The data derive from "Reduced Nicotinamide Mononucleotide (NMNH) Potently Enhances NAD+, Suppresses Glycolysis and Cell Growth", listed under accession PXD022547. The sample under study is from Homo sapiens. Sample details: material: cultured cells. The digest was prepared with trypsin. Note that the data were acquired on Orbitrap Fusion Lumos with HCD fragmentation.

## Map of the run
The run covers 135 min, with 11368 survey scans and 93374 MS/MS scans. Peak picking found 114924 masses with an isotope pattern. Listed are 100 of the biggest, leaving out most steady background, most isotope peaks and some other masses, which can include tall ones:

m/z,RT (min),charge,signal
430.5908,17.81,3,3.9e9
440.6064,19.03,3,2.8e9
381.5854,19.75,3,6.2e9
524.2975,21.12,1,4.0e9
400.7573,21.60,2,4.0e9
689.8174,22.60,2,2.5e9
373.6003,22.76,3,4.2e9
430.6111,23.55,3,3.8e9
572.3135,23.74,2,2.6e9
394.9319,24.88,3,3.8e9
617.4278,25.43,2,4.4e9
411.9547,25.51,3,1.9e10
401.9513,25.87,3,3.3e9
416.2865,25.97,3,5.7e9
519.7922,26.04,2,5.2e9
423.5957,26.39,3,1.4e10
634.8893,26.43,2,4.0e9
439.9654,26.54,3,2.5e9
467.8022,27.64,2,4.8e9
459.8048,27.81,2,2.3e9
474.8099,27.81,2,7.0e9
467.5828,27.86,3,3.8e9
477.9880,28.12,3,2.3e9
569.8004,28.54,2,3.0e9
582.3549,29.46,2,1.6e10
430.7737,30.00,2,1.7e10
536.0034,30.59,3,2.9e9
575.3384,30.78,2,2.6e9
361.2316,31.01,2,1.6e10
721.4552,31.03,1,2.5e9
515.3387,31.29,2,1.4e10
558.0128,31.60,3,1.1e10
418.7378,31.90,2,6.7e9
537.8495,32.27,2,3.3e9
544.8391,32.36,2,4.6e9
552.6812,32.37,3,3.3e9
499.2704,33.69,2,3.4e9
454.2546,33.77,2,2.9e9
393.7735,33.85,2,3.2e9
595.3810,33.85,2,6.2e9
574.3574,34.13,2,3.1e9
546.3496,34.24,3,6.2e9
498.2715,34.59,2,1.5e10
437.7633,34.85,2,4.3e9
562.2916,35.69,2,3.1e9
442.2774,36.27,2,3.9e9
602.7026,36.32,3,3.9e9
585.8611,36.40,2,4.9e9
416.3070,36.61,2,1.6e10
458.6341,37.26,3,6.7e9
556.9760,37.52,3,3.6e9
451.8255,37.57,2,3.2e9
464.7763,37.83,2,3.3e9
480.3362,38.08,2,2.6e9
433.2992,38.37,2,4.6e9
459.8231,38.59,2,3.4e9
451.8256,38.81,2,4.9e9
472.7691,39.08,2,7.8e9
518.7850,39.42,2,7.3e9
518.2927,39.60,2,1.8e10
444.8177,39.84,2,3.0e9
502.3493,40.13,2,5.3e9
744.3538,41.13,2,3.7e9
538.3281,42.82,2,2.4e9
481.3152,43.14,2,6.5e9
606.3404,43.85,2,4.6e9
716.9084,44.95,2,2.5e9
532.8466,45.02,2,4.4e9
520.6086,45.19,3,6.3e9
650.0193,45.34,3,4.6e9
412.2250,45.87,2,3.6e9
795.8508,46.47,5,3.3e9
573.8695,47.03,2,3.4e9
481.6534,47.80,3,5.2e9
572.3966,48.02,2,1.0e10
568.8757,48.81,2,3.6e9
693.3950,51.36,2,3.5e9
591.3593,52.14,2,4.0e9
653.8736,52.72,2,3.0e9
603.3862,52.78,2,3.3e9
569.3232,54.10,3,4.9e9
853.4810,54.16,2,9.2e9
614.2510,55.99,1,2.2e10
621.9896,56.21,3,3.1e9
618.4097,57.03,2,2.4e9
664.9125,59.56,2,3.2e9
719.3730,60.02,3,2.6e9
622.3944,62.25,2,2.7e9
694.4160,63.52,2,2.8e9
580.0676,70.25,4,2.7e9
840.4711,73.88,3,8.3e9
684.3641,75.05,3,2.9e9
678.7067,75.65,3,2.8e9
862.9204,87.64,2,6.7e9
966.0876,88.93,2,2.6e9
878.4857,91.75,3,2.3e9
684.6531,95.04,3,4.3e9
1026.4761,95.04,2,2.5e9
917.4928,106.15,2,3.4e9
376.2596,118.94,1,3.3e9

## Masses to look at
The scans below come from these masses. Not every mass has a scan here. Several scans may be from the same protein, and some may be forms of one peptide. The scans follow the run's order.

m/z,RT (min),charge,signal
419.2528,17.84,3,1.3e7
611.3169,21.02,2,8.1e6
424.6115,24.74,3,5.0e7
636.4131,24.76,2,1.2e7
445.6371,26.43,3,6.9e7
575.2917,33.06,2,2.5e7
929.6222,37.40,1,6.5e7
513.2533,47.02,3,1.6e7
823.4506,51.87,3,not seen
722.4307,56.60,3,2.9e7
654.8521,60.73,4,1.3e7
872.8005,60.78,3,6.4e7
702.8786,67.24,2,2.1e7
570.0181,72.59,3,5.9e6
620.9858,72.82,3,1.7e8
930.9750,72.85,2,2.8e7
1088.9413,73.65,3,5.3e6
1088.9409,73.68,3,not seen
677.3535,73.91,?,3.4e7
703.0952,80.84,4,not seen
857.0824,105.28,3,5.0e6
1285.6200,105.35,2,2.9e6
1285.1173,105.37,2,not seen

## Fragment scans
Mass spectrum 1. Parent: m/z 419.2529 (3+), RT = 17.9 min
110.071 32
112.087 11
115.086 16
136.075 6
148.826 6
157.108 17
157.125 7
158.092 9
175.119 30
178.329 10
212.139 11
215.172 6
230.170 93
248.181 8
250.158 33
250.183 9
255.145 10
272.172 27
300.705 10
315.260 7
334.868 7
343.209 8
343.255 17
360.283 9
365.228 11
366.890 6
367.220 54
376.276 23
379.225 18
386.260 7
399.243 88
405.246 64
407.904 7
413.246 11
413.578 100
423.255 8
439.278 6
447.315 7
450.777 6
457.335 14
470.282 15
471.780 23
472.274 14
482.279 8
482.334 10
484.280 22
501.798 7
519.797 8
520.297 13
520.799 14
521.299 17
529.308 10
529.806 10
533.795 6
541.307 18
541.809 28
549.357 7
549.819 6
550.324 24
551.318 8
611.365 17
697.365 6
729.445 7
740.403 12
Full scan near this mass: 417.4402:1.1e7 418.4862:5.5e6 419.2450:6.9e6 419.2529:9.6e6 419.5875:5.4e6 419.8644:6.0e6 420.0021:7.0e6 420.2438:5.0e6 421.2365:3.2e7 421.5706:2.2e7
Proposed peptide: (tmt)-LREEARPR
Chance of being right: 0.99
Interpreted peaks:
y1: 175.119
y2: 272.172
y4++: 250.158
b1: 343.255
b2++: 250.183
b4++: 379.225
y1-H2O: 157.108
y1-NH3: 158.092
y2-NH3: 255.145
y4-NH3: 482.279
b2-NH3: 482.334
b3-NH3: 611.365
b6-NH3++: 484.280
a1: 315.260
precursor-H2O+++: 413.246
precursor-NH3+++: 413.578
Imm-R-NH3: 112.087
whole tag: 230.170

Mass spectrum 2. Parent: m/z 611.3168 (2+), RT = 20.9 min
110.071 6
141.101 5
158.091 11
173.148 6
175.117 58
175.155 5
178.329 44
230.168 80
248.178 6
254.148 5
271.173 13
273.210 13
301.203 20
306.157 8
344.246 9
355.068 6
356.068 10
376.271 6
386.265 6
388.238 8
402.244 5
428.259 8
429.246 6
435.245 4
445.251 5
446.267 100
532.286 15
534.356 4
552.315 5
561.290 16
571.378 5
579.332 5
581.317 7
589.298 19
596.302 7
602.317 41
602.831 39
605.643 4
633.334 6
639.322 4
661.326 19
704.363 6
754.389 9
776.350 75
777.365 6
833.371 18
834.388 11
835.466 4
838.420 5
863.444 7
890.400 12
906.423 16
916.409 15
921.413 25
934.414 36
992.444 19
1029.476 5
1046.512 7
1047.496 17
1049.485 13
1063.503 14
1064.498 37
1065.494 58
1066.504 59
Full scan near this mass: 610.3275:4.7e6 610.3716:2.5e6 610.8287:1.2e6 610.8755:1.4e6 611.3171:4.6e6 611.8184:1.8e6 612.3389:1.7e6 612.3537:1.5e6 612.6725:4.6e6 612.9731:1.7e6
Proposed peptide: (tmt)-ASGSEDGTLR
Chance of being right: 0.99
Interpreted peaks:
y1: 175.117
y4: 446.267
y5: 561.290
y7: 777.365
y8: 834.388
y9: 921.413
b1: 301.203
b2: 388.238
b3: 445.251
b4: 532.286
b5: 661.326
b6: 776.350
b7: 833.371
b8: 934.414
b9: 1047.496
y1-NH3: 158.091
y2-NH3: 271.173
y4-H2O: 428.259
b8-H2O: 916.409
a1: 273.210
a5: 633.334
a8: 906.423
whole tag: 230.168

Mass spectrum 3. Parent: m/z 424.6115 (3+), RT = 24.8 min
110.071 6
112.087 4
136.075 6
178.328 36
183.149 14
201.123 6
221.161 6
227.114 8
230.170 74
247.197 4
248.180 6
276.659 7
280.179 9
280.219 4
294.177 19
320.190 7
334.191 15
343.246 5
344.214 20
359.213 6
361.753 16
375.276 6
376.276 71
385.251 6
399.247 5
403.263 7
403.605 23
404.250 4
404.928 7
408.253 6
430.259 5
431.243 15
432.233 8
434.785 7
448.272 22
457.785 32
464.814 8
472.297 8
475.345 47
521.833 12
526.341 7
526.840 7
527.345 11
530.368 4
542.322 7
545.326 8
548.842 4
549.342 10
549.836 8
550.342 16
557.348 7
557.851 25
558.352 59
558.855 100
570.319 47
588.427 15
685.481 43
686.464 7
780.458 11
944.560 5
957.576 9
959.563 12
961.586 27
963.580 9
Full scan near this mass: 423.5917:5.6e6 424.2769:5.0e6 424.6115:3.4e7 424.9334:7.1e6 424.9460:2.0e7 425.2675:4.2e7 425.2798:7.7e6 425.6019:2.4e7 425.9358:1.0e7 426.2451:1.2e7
Proposed peptide: (tmt)-NSRPLVK(tmt)
Chance of being right: 0.99
Interpreted peaks:
y1: 376.276
y2: 475.345
y3: 588.427
y4: 685.481
y4++: 343.246
y6++: 464.814
b1: 344.214
b2: 431.243
b3++: 294.177
b5++: 399.247
b3-NH3: 570.319
b4-NH3++: 334.191
b5-NH3: 780.458
Imm-R-NH3: 112.087
whole tag: 230.170

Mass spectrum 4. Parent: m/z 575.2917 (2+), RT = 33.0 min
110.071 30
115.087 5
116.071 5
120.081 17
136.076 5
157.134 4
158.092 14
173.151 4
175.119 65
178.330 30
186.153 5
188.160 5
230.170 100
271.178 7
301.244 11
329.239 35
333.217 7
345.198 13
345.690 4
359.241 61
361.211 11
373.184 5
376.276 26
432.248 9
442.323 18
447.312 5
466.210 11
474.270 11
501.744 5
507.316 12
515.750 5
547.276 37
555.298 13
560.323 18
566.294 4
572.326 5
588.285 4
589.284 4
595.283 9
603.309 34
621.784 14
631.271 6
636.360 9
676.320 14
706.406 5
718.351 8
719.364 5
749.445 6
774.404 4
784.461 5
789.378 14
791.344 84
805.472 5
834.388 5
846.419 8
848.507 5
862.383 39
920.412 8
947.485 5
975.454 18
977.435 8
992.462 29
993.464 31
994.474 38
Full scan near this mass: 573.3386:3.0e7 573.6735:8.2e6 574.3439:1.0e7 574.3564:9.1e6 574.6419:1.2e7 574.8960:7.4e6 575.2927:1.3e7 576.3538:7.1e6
Proposed peptide: (tmt)-MADEDALR
Chance of being right: 0.99
Interpreted peaks:
y1: 175.119
y3: 359.241
y4: 474.270
y5: 603.309
y7: 789.378
b1: 361.211
b2: 432.248
b3: 547.276
b4: 676.320
b5: 791.344
b6: 862.383
y1-NH3: 158.092
y2-NH3: 271.178
a1: 333.217
a6: 834.388
precursor-H2O++: 566.294
whole tag: 230.170

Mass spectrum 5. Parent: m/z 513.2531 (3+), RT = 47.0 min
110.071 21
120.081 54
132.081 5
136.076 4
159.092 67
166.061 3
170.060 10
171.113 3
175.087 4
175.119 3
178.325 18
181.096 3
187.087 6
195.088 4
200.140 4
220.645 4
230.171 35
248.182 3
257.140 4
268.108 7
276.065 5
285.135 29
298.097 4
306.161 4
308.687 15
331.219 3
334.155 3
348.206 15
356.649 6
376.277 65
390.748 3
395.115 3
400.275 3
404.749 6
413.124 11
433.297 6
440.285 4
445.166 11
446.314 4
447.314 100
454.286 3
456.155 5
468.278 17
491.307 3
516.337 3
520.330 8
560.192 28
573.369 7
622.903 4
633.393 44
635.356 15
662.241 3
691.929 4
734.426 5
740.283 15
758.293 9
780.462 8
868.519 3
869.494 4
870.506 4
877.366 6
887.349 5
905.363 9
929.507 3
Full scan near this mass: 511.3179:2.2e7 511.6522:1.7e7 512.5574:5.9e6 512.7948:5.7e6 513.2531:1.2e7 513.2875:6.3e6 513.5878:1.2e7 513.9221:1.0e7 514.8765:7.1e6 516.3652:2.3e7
Proposed peptide: FHC(cam)DPTFWAK(tmt)
Chance of being right: 0.99
Interpreted peaks:
y1: 376.277
y2: 447.314
y3: 633.393
y4: 780.462
b2: 285.135
b3: 445.166
b4: 560.192
b6: 758.293
b7: 905.363
y3-NH3++: 308.687
b6-H2O: 740.283
b7-H2O: 887.349
a2: 257.140
a7: 877.366
internal C(cam)D: 276.065
internal HC(cam): 298.097
internal FW-CO: 306.161
internal FW: 334.155
internal HC(cam)D: 413.124
Imm-H: 110.071
Imm-F: 120.081
Imm-W: 159.092
whole tag: 230.171

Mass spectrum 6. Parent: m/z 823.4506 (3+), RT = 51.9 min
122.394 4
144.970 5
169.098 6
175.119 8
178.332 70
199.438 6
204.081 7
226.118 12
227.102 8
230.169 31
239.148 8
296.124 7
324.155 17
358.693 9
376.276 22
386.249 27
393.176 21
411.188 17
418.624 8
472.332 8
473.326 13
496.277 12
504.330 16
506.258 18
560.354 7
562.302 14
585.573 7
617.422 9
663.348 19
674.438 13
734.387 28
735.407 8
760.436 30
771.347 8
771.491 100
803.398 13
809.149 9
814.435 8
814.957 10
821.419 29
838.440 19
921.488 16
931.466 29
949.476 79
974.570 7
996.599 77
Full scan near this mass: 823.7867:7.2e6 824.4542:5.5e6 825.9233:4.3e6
Proposed peptide: (tmt)-SSSATASQPPESLPQPGLQK(tmt)
Chance of being right: 0.99
Interpreted peaks:
y1: 376.276
y2: 504.330
y3: 617.422
y4: 674.438
y5: 771.491
y5++: 386.249
y7: 996.599
y12++: 760.436
b4: 562.302
b5: 663.348
b6: 734.387
b7: 821.419
b8: 949.476
b8-H2O: 931.466
a8: 921.488
internal QP: 226.118
internal PE: 227.102
internal PPE: 324.155
internal PPES: 411.188
whole tag: 230.169

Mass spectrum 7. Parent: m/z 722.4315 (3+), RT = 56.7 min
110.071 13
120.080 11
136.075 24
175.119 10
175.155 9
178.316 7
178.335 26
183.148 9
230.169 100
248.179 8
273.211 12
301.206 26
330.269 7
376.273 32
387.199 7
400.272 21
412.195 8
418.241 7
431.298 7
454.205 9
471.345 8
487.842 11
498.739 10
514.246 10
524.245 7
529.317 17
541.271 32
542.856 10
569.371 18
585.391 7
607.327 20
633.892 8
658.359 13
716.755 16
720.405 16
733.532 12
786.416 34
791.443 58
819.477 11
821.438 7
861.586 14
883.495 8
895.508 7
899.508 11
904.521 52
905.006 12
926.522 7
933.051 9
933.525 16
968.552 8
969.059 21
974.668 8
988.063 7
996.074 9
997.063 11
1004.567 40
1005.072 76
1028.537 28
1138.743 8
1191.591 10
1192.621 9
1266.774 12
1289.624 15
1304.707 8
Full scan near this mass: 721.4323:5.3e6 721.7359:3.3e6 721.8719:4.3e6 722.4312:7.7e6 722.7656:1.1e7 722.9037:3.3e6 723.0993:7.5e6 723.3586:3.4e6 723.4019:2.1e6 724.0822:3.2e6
Proposed peptide: (tmt)-AVEEQIEYLQK(tmt)K(tmt)
Chance of being right: 0.99
Interpreted peaks:
y1: 376.273
y2: 733.532
y3: 861.586
y3++: 431.298
y4: 974.668
y4++: 487.842
y5++: 569.371
y6: 1266.774
y6++: 633.892
y10++: 883.495
y11++: 933.051
b1: 301.206
b2: 400.272
b3: 529.317
b4: 658.359
b5: 786.416
b6: 899.508
b7: 1028.537
b8: 1191.591
b9: 1304.707
b11++: 895.508
a1: 273.211
precursor-NH3+++: 716.755
Imm-Y: 136.075
whole tag: 230.169

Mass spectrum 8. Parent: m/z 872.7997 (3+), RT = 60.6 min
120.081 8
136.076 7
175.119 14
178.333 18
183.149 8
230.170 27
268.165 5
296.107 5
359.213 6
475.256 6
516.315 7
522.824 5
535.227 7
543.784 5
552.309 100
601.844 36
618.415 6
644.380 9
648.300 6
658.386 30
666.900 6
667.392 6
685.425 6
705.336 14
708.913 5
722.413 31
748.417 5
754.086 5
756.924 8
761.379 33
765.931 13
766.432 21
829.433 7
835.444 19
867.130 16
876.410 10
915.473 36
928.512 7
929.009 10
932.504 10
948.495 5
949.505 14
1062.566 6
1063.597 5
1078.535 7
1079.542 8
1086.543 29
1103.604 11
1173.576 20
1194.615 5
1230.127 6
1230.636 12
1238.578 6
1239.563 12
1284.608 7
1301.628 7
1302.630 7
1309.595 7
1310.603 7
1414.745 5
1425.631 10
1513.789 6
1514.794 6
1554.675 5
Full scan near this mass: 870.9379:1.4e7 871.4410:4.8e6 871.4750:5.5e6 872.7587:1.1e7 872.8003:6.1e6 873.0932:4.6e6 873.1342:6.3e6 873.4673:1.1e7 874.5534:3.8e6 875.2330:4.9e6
Proposed peptide: (tmt)-EAK(tmt)NSDVLQSPLDSAARDEL
Chance of being right: 0.90
Interpreted peaks:
y7: 761.379
y8: 876.410
y10: 1086.543
y11: 1173.576
y12: 1301.628
y14: 1513.789
b1: 359.213
b6: 1103.604
b6++: 552.309
b7++: 601.844
b8++: 658.386
b9++: 722.413
b10++: 765.931
b13++: 928.512
y12-NH3: 1284.608
b10-H2O++: 756.924
precursor-NH3+++: 867.130
whole tag: 230.170
b10++ 13C: 766.432
b13++ 13C: 929.009
y12 13C: 1302.630
y14 13C: 1514.794

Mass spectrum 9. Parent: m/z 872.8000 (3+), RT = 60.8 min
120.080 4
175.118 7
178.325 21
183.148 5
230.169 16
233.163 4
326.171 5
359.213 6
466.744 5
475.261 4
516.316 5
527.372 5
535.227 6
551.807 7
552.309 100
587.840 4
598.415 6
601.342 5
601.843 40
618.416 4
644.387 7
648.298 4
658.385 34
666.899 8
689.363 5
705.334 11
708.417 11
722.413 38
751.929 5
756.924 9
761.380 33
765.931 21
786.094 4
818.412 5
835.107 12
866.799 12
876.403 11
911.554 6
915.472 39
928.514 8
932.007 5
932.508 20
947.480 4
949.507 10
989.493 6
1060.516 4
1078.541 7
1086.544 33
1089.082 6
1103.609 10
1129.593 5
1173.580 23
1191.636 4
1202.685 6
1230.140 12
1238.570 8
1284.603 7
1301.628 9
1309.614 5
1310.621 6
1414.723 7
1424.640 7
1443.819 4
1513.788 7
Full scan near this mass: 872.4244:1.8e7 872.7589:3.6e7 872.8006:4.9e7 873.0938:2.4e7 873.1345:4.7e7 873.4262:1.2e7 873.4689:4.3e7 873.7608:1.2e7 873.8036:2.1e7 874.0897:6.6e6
Same precursor as scan 8 and at about the same time. The peaks in common include scan 8's b10++, b13++, y7, y8, y10, y11, y12 and y14.
Proposed peptide: (tmt)-EAK(tmt)NSDVLQSPLDSAARDEL
Chance of being right: 0.90
Interpreted peaks:
y7: 761.380
y8: 876.403
y9: 989.493
y10: 1086.544
y11: 1173.580
y12: 1301.628
y13: 1414.723
y14: 1513.788
y19++: 1129.593
b1: 359.213
b6: 1103.609
b6++: 552.309
b7: 1202.685
b7++: 601.843
b8++: 658.385
b9: 1443.819
b9++: 722.413
b10++: 765.931
b13++: 928.514
y12-NH3: 1284.603
b10-H2O++: 756.924
precursor-H2O+++: 866.799
internal PLD: 326.171
whole tag: 230.169

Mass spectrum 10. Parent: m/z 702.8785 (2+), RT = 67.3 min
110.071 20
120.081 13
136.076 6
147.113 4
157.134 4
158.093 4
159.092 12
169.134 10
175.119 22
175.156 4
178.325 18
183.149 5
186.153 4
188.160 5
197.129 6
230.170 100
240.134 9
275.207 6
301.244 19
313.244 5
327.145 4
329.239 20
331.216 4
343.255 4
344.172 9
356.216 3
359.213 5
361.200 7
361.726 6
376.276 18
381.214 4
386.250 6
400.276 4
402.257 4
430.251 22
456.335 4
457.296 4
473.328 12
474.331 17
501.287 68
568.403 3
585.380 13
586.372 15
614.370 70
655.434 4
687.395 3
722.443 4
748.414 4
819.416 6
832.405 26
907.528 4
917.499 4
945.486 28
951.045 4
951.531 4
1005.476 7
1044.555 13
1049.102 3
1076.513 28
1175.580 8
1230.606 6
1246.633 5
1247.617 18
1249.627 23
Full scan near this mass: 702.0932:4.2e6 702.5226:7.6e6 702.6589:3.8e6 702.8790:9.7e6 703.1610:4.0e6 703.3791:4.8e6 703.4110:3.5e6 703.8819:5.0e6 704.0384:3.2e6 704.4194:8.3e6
Proposed peptide: (tmt)-VAGEDMLVWR
Chance of being right: 0.99
Interpreted peaks:
y1: 175.119
y2: 361.200
y6: 819.416
y8: 1005.476
y9: 1076.513
b1: 329.239
b2: 400.276
b3: 457.296
b6: 832.405
b7: 945.486
b8: 1044.555
y1-NH3: 158.093
y2-NH3: 344.172
a1: 301.244
a7: 917.499
Imm-W: 159.092
whole tag: 230.170

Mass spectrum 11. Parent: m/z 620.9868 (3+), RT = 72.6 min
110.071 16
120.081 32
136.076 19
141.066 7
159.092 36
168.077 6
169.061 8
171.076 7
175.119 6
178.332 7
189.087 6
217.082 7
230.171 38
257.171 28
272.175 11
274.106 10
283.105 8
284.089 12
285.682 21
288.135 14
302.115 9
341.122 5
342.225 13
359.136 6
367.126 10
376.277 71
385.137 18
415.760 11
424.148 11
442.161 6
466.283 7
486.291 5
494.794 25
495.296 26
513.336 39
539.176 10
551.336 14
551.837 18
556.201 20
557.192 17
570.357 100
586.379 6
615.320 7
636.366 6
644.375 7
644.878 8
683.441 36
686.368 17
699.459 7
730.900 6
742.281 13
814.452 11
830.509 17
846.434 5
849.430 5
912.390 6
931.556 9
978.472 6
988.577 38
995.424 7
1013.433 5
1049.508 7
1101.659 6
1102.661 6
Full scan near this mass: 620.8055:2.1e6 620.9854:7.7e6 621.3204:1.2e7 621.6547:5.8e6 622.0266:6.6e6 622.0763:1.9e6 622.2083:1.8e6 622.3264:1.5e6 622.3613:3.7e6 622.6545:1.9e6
Proposed peptide: QGDTGDWIGTFLGHK(tmt)
Chance of being right: 0.99
Interpreted peaks:
y1: 376.277
y2: 513.336
y2++: 257.171
y3: 570.357
y3++: 285.682
y4: 683.441
y4++: 342.225
y5: 830.509
y5++: 415.760
y6: 931.556
y6++: 466.283
y7: 988.577
y7++: 494.794
y8: 1101.659
y8++: 551.336
y9++: 644.375
b2-H2O: 168.077
b2-NH3: 169.061
b3-H2O: 283.105
b3-NH3: 284.089
b4-NH3: 385.137
b5-NH3: 442.161
b6-H2O: 556.201
b7-H2O: 742.281
b9-H2O: 912.390
b10-H2O: 1013.433
internal DT-CO: 189.087
internal DT: 217.082
internal GDT: 274.106
internal DW: 302.115
internal GDW: 359.136
Imm-H: 110.071
Imm-F: 120.081
Imm-W: 159.092
whole tag: 230.171
y7++ 13C: 495.296
y8++ 13C: 551.837
y9++ 13C: 644.878
y8 13C: 1102.661

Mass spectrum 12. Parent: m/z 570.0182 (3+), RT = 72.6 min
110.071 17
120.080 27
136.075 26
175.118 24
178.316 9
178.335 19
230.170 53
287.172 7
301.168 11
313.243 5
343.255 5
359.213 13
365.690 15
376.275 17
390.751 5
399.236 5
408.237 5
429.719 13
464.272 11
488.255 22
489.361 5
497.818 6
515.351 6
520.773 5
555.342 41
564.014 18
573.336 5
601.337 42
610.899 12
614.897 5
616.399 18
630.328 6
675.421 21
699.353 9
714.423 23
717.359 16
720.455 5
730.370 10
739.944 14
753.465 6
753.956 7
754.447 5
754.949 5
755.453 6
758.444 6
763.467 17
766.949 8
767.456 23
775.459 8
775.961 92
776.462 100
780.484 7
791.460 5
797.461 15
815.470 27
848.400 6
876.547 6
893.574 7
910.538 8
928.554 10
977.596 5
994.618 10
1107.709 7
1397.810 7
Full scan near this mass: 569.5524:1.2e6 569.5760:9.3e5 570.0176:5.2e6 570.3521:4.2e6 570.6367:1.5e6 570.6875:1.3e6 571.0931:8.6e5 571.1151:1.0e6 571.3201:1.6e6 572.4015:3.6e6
Proposed peptide: (tmt)-EELK(tmt)SMK(tmt)R
Chance of being right: 0.55
Interpreted peaks:
y1: 175.118
y5: 1107.709
y6++: 610.899
y7++: 675.421
b1: 359.213
b2: 488.255
b3: 601.337
y2-NH3: 515.351
precursor-H2O+++: 564.014
whole tag: 230.170

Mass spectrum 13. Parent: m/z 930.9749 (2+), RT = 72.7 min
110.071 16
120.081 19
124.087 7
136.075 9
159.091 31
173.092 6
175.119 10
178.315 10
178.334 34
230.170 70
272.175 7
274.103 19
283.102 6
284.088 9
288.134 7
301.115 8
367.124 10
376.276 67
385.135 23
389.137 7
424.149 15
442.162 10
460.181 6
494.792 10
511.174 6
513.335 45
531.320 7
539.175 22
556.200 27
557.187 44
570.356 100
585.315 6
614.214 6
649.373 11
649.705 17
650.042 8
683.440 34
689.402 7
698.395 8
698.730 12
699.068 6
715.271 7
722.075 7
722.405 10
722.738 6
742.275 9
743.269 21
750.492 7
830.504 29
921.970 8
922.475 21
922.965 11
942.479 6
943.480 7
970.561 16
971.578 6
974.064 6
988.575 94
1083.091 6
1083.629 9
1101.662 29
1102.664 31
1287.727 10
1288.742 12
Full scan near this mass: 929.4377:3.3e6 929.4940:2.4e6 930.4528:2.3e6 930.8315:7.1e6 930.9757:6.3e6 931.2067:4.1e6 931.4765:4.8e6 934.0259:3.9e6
Same neutral mass as scan 11, at another charge and at about the same time. Recurring here: that scan's y1, y2, y3, y4, y5, y7, y7++ and y8.
Proposed peptide: QGDTGDWIGTFLGHK(tmt)
Chance of being right: 0.99
Interpreted peaks:
y1: 376.276
y2: 513.335
y3: 570.356
y4: 683.440
y5: 830.504
y7: 988.575
y7++: 494.792
y8: 1101.662
b3: 301.115
y7-H2O: 970.561
b3-H2O: 283.102
b3-NH3: 284.088
b4-NH3: 385.135
b5-NH3: 442.162
b6-H2O: 556.200
b6-NH3: 557.187
b7-H2O: 742.275
b7-NH3: 743.269
precursor-H2O++: 921.970
internal GDT: 274.103
internal TGDW: 460.181
Imm-H: 110.071
Imm-F: 120.081
Imm-W: 159.091
whole tag: 230.170
y8 13C: 1102.664

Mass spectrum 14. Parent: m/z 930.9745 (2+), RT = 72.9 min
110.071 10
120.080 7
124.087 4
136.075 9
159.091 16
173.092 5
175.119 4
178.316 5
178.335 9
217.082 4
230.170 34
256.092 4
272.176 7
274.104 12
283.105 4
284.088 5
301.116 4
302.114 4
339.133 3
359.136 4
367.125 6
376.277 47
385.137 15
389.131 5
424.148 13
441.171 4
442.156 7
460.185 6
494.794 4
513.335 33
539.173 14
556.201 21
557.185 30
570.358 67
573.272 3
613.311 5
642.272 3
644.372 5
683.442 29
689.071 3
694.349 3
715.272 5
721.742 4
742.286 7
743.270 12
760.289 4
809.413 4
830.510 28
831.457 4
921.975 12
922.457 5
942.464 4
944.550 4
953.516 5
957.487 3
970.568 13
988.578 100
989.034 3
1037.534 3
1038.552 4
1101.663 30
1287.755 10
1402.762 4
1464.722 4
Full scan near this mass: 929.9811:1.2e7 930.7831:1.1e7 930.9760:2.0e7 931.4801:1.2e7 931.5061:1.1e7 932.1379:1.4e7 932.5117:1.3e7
The same precursor as scan 13 and at about the same time. The peaks in common include scan 13's y1, y2, y3, y4, y5, y7, y7++ and y8.
Proposed peptide: QGDTGDWIGTFLGHK(tmt)
Chance of being right: 0.99
Interpreted peaks:
y1: 376.277
y2: 513.335
y3: 570.358
y4: 683.442
y5: 830.510
y7: 988.578
y7++: 494.794
y8: 1101.663
y9: 1287.755
y9++: 644.372
y10: 1402.762
b3: 301.116
b7: 760.289
y7-H2O: 970.568
b3-H2O: 283.105
b3-NH3: 284.088
b4-NH3: 385.137
b5-H2O: 441.171
b5-NH3: 442.156
b6-H2O: 556.201
b6-NH3: 557.185
b7-H2O: 742.286
b7-NH3: 743.270
precursor-H2O++: 921.975
precursor-NH3++: 922.457
internal DT: 217.082
internal GDT-H2O: 256.092
internal GDT: 274.104
internal DW: 302.114
internal GDW: 359.136
internal DTGD: 389.131
internal TGDW: 460.185
Imm-H: 110.071
Imm-F: 120.080
Imm-W: 159.091
whole tag: 230.170

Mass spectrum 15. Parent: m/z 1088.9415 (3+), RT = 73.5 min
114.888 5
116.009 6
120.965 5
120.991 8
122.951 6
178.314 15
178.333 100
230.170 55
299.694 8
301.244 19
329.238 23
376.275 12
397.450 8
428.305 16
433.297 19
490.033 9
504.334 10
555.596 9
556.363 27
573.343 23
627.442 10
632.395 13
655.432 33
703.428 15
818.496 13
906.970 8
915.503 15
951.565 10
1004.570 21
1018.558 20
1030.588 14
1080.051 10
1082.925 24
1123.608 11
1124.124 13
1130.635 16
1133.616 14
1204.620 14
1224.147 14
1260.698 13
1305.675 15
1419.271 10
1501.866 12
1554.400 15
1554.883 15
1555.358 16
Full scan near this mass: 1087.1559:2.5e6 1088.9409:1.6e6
Proposed peptide: (tmt)-VVQVYADTQEINLK(tmt)ADSEVAQAGK(tmt) with an M+1 precursor
Chance of being right: 0.99
Interpreted peaks:
y1: 376.275
y2: 433.297
y3: 504.334
y4: 632.395
y5: 703.428
y8: 1018.558
y9: 1133.616
y10: 1204.620
y14++: 951.565
y17++: 1130.635
b1: 329.238
b2: 428.305
b3: 556.363
b4: 655.432
b5: 818.496
b7: 1004.570
b14++: 1030.588
b16++: 1123.608
a1: 301.244
a4: 627.442
precursor-NH3+++: 1082.925
whole tag: 230.170

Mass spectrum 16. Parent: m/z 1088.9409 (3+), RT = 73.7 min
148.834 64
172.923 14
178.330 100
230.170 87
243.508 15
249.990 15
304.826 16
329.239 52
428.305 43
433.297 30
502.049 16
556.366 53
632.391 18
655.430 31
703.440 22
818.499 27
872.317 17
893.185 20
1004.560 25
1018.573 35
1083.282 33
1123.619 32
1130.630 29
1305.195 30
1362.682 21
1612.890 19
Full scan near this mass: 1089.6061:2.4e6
Proposed peptide: (tmt)-VVQVYADTQEINLK(tmt)ADSEVAQAGK(tmt) with an M+1 precursor
Chance of being right: 0.90
Interpreted peaks:
y2: 433.297
y4: 632.391
y8: 1018.573
y17++: 1130.630
y20++: 1305.195
b1: 329.239
b2: 428.305
b3: 556.366
b4: 655.430
b5: 818.499
b7: 1004.560
b16++: 1123.619
whole tag: 230.170

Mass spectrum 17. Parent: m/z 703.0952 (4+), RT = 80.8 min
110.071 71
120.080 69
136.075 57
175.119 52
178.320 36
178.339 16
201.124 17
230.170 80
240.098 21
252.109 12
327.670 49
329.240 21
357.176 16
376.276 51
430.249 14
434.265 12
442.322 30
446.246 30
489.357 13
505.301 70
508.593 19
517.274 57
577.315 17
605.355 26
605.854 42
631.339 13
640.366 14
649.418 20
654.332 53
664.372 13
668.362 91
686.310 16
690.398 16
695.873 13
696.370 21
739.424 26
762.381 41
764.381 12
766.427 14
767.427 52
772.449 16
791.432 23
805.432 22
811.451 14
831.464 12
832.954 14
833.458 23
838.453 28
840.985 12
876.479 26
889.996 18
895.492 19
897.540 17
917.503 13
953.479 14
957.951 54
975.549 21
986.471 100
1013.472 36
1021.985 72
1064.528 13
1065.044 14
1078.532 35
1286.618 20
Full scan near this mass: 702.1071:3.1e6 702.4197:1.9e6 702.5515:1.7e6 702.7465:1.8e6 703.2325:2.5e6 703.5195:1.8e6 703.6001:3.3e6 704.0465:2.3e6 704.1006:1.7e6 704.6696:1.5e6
Proposed peptide: (tmt)-GFAYVQFEDVRDAEDALHNLDR
Chance of being right: 0.90
Interpreted peaks:
y1: 175.119
y4: 517.274
y5: 654.332
y5++: 327.670
y7: 838.453
y8: 953.479
y13++: 762.381
y13+++: 508.593
y16++: 957.951
b2: 434.265
b3: 505.301
b4: 668.362
b5: 767.427
b6: 895.492
b9: 1286.618
b15++: 986.471
b16++: 1021.985
b17++: 1078.532
b16-NH3++: 1013.472
a4: 640.366
internal HN: 252.109
Imm-H: 110.071
Imm-F: 120.080
Imm-Y: 136.075
whole tag: 230.170

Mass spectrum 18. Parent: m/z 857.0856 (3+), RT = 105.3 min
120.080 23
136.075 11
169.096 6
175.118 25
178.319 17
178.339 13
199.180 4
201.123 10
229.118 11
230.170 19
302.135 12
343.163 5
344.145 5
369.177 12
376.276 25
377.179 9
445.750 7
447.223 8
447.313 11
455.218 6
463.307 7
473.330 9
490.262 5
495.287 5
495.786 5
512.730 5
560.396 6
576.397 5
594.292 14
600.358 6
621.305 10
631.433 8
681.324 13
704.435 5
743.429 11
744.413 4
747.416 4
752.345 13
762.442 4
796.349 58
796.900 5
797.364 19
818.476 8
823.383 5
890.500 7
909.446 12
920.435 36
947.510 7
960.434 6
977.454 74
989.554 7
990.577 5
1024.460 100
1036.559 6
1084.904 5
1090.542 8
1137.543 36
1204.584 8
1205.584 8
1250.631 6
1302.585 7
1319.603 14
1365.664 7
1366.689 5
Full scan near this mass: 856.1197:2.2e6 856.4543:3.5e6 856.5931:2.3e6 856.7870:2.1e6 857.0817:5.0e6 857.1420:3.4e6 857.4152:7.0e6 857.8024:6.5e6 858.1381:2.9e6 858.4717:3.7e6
Proposed peptide: (tmt)-GC(cam)FSDLDLIDNLGPAMMLSDR
Chance of being right: 0.90
Interpreted peaks:
y1: 175.118
y3: 377.179
y4: 490.262
y5: 621.305
y6: 752.345
y7: 823.383
y8: 920.435
y9: 977.454
y10: 1090.542
y11: 1204.584
y12: 1319.603
b2: 447.223
b3: 594.292
b4: 681.324
b5: 796.349
b6: 909.446
b7: 1024.460
b8: 1137.543
b9: 1250.631
b10: 1365.664
y9-NH3: 960.434
y12-NH3: 1302.585
internal PA: 169.096
internal LS: 201.123
internal DL: 229.118
internal IDN: 343.163
internal DLD: 344.145
Imm-F: 120.080
whole tag: 230.170
y11 13C: 1205.584

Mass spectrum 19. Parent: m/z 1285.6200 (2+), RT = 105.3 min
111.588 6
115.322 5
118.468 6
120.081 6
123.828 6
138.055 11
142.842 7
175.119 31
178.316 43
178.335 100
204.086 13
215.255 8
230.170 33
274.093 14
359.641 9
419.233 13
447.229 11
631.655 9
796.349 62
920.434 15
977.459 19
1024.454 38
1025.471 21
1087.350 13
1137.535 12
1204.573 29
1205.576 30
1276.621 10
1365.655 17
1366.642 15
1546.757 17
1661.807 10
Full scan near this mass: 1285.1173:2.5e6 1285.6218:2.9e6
Proposed peptide: (tmt)-GC(cam)FSDLDLIDNLGPAMMLSDR with an M+1 precursor
Chance of being right: 0.90
Interpreted peaks:
y1: 175.119
y8: 920.434
y9: 977.459
y11: 1204.573
b2: 447.229
b5: 796.349
b7: 1024.454
b8: 1137.535
b10: 1365.655
a2: 419.233
precursor-NH3++: 1276.621
Imm-F: 120.081
whole tag: 230.170
y11 13C: 1205.576

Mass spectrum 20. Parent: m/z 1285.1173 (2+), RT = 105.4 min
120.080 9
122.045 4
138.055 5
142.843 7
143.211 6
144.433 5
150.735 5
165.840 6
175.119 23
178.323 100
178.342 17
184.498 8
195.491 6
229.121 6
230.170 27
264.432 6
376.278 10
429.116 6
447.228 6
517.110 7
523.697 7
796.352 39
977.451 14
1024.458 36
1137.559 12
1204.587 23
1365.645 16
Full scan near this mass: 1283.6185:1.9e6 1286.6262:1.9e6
The same neutral mass as scan 18, at another charge and at about the same time. Shared peaks include that scan's b2, b5, b7, b8, b10, y1, y9 and y11.
Proposed peptide: (tmt)-GC(cam)FSDLDLIDNLGPAMMLSDR
Chance of being right: 0.90
Interpreted peaks:
y1: 175.119
y9: 977.451
y11: 1204.587
b2: 447.228
b5: 796.352
b7: 1024.458
b8: 1137.559
b10: 1365.645
Imm-F: 120.080
whole tag: 230.170

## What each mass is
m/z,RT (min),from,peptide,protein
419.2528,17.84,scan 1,(tmt)-LREEARPR,LEMD2
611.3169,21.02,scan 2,(tmt)-ASGSEDGTLR,STRAP
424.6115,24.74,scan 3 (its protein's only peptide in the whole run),(tmt)-NSRPLVK(tmt),UFD1 (rests on one peptide)
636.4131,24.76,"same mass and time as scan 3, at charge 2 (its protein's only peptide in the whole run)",(tmt)-NSRPLVK(tmt),UFD1 (rests on one peptide)
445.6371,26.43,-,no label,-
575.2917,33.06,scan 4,(tmt)-MADEDALR,RNF20
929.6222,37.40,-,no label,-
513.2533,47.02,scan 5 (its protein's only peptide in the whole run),FHC(cam)DPTFWAK(tmt),TRIM33 (rests on one peptide)
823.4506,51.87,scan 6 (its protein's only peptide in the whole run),(tmt)-SSSATASQPPESLPQPGLQK(tmt),PRRC2B (rests on one peptide)
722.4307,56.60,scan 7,(tmt)-AVEEQIEYLQK(tmt)K(tmt),RNF20
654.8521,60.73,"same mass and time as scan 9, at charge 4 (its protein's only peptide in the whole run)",(tmt)-EAK(tmt)NSDVLQSPLDSAARDEL,COLGALT1 (rests on one peptide)
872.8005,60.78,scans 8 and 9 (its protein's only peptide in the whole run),(tmt)-EAK(tmt)NSDVLQSPLDSAARDEL,COLGALT1 (rests on one peptide)
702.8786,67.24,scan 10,(tmt)-VAGEDMLVWR,LEMD2
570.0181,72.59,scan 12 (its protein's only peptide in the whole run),(tmt)-EELK(tmt)SMK(tmt)R (uncertain),"TEKTL1, if the peptide is right (rests on one peptide)"
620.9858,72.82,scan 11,QGDTGDWIGTFLGHK(tmt),STRAP
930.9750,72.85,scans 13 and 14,QGDTGDWIGTFLGHK(tmt),STRAP
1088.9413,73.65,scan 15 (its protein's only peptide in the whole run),(tmt)-VVQVYADTQEINLK(tmt)ADSEVAQAGK(tmt) with an M+1 precursor,TRIM33 (rests on one peptide)
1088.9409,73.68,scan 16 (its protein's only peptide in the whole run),(tmt)-VVQVYADTQEINLK(tmt)ADSEVAQAGK(tmt) with an M+1 precursor,TRIM33 (rests on one peptide)
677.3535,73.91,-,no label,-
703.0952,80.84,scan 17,(tmt)-GFAYVQFEDVRDAEDALHNLDR,SRSF10
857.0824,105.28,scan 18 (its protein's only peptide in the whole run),(tmt)-GC(cam)FSDLDLIDNLGPAMMLSDR,NUP85 (rests on one peptide)
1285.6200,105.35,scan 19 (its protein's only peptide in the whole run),(tmt)-GC(cam)FSDLDLIDNLGPAMMLSDR with an M+1 precursor,NUP85 (rests on one peptide)
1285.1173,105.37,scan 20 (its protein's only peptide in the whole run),(tmt)-GC(cam)FSDLDLIDNLGPAMMLSDR,NUP85 (rests on one peptide)

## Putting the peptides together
- Scans 1 and 10: 2 peptides of LEM domain-containing protein 2 (LEMD2, Q8NC56). These scans cover residues 50-57 and 482-491 of its 503 residues.
- Scans 2, 11, 13 and 14: 2 peptides of Serine-threonine kinase receptor-associated protein (STRAP, Q9Y3F4). These scans cover residues 45-59 and 281-290 of its 350 residues.
- Scans 4 and 7: 2 peptides of E3 ubiquitin-protein ligase BRE1A (RNF20, Q5VTR2). These scans cover residues 695-702 and 706-717 of its 975 residues.
- Scans 5, 15 and 16: 2 peptides of E3 ubiquitin-protein ligase TRIM33 (TRIM33, Q9UPN9). These scans cover residues 459-468 and 1044-1067 of its 1127 residues.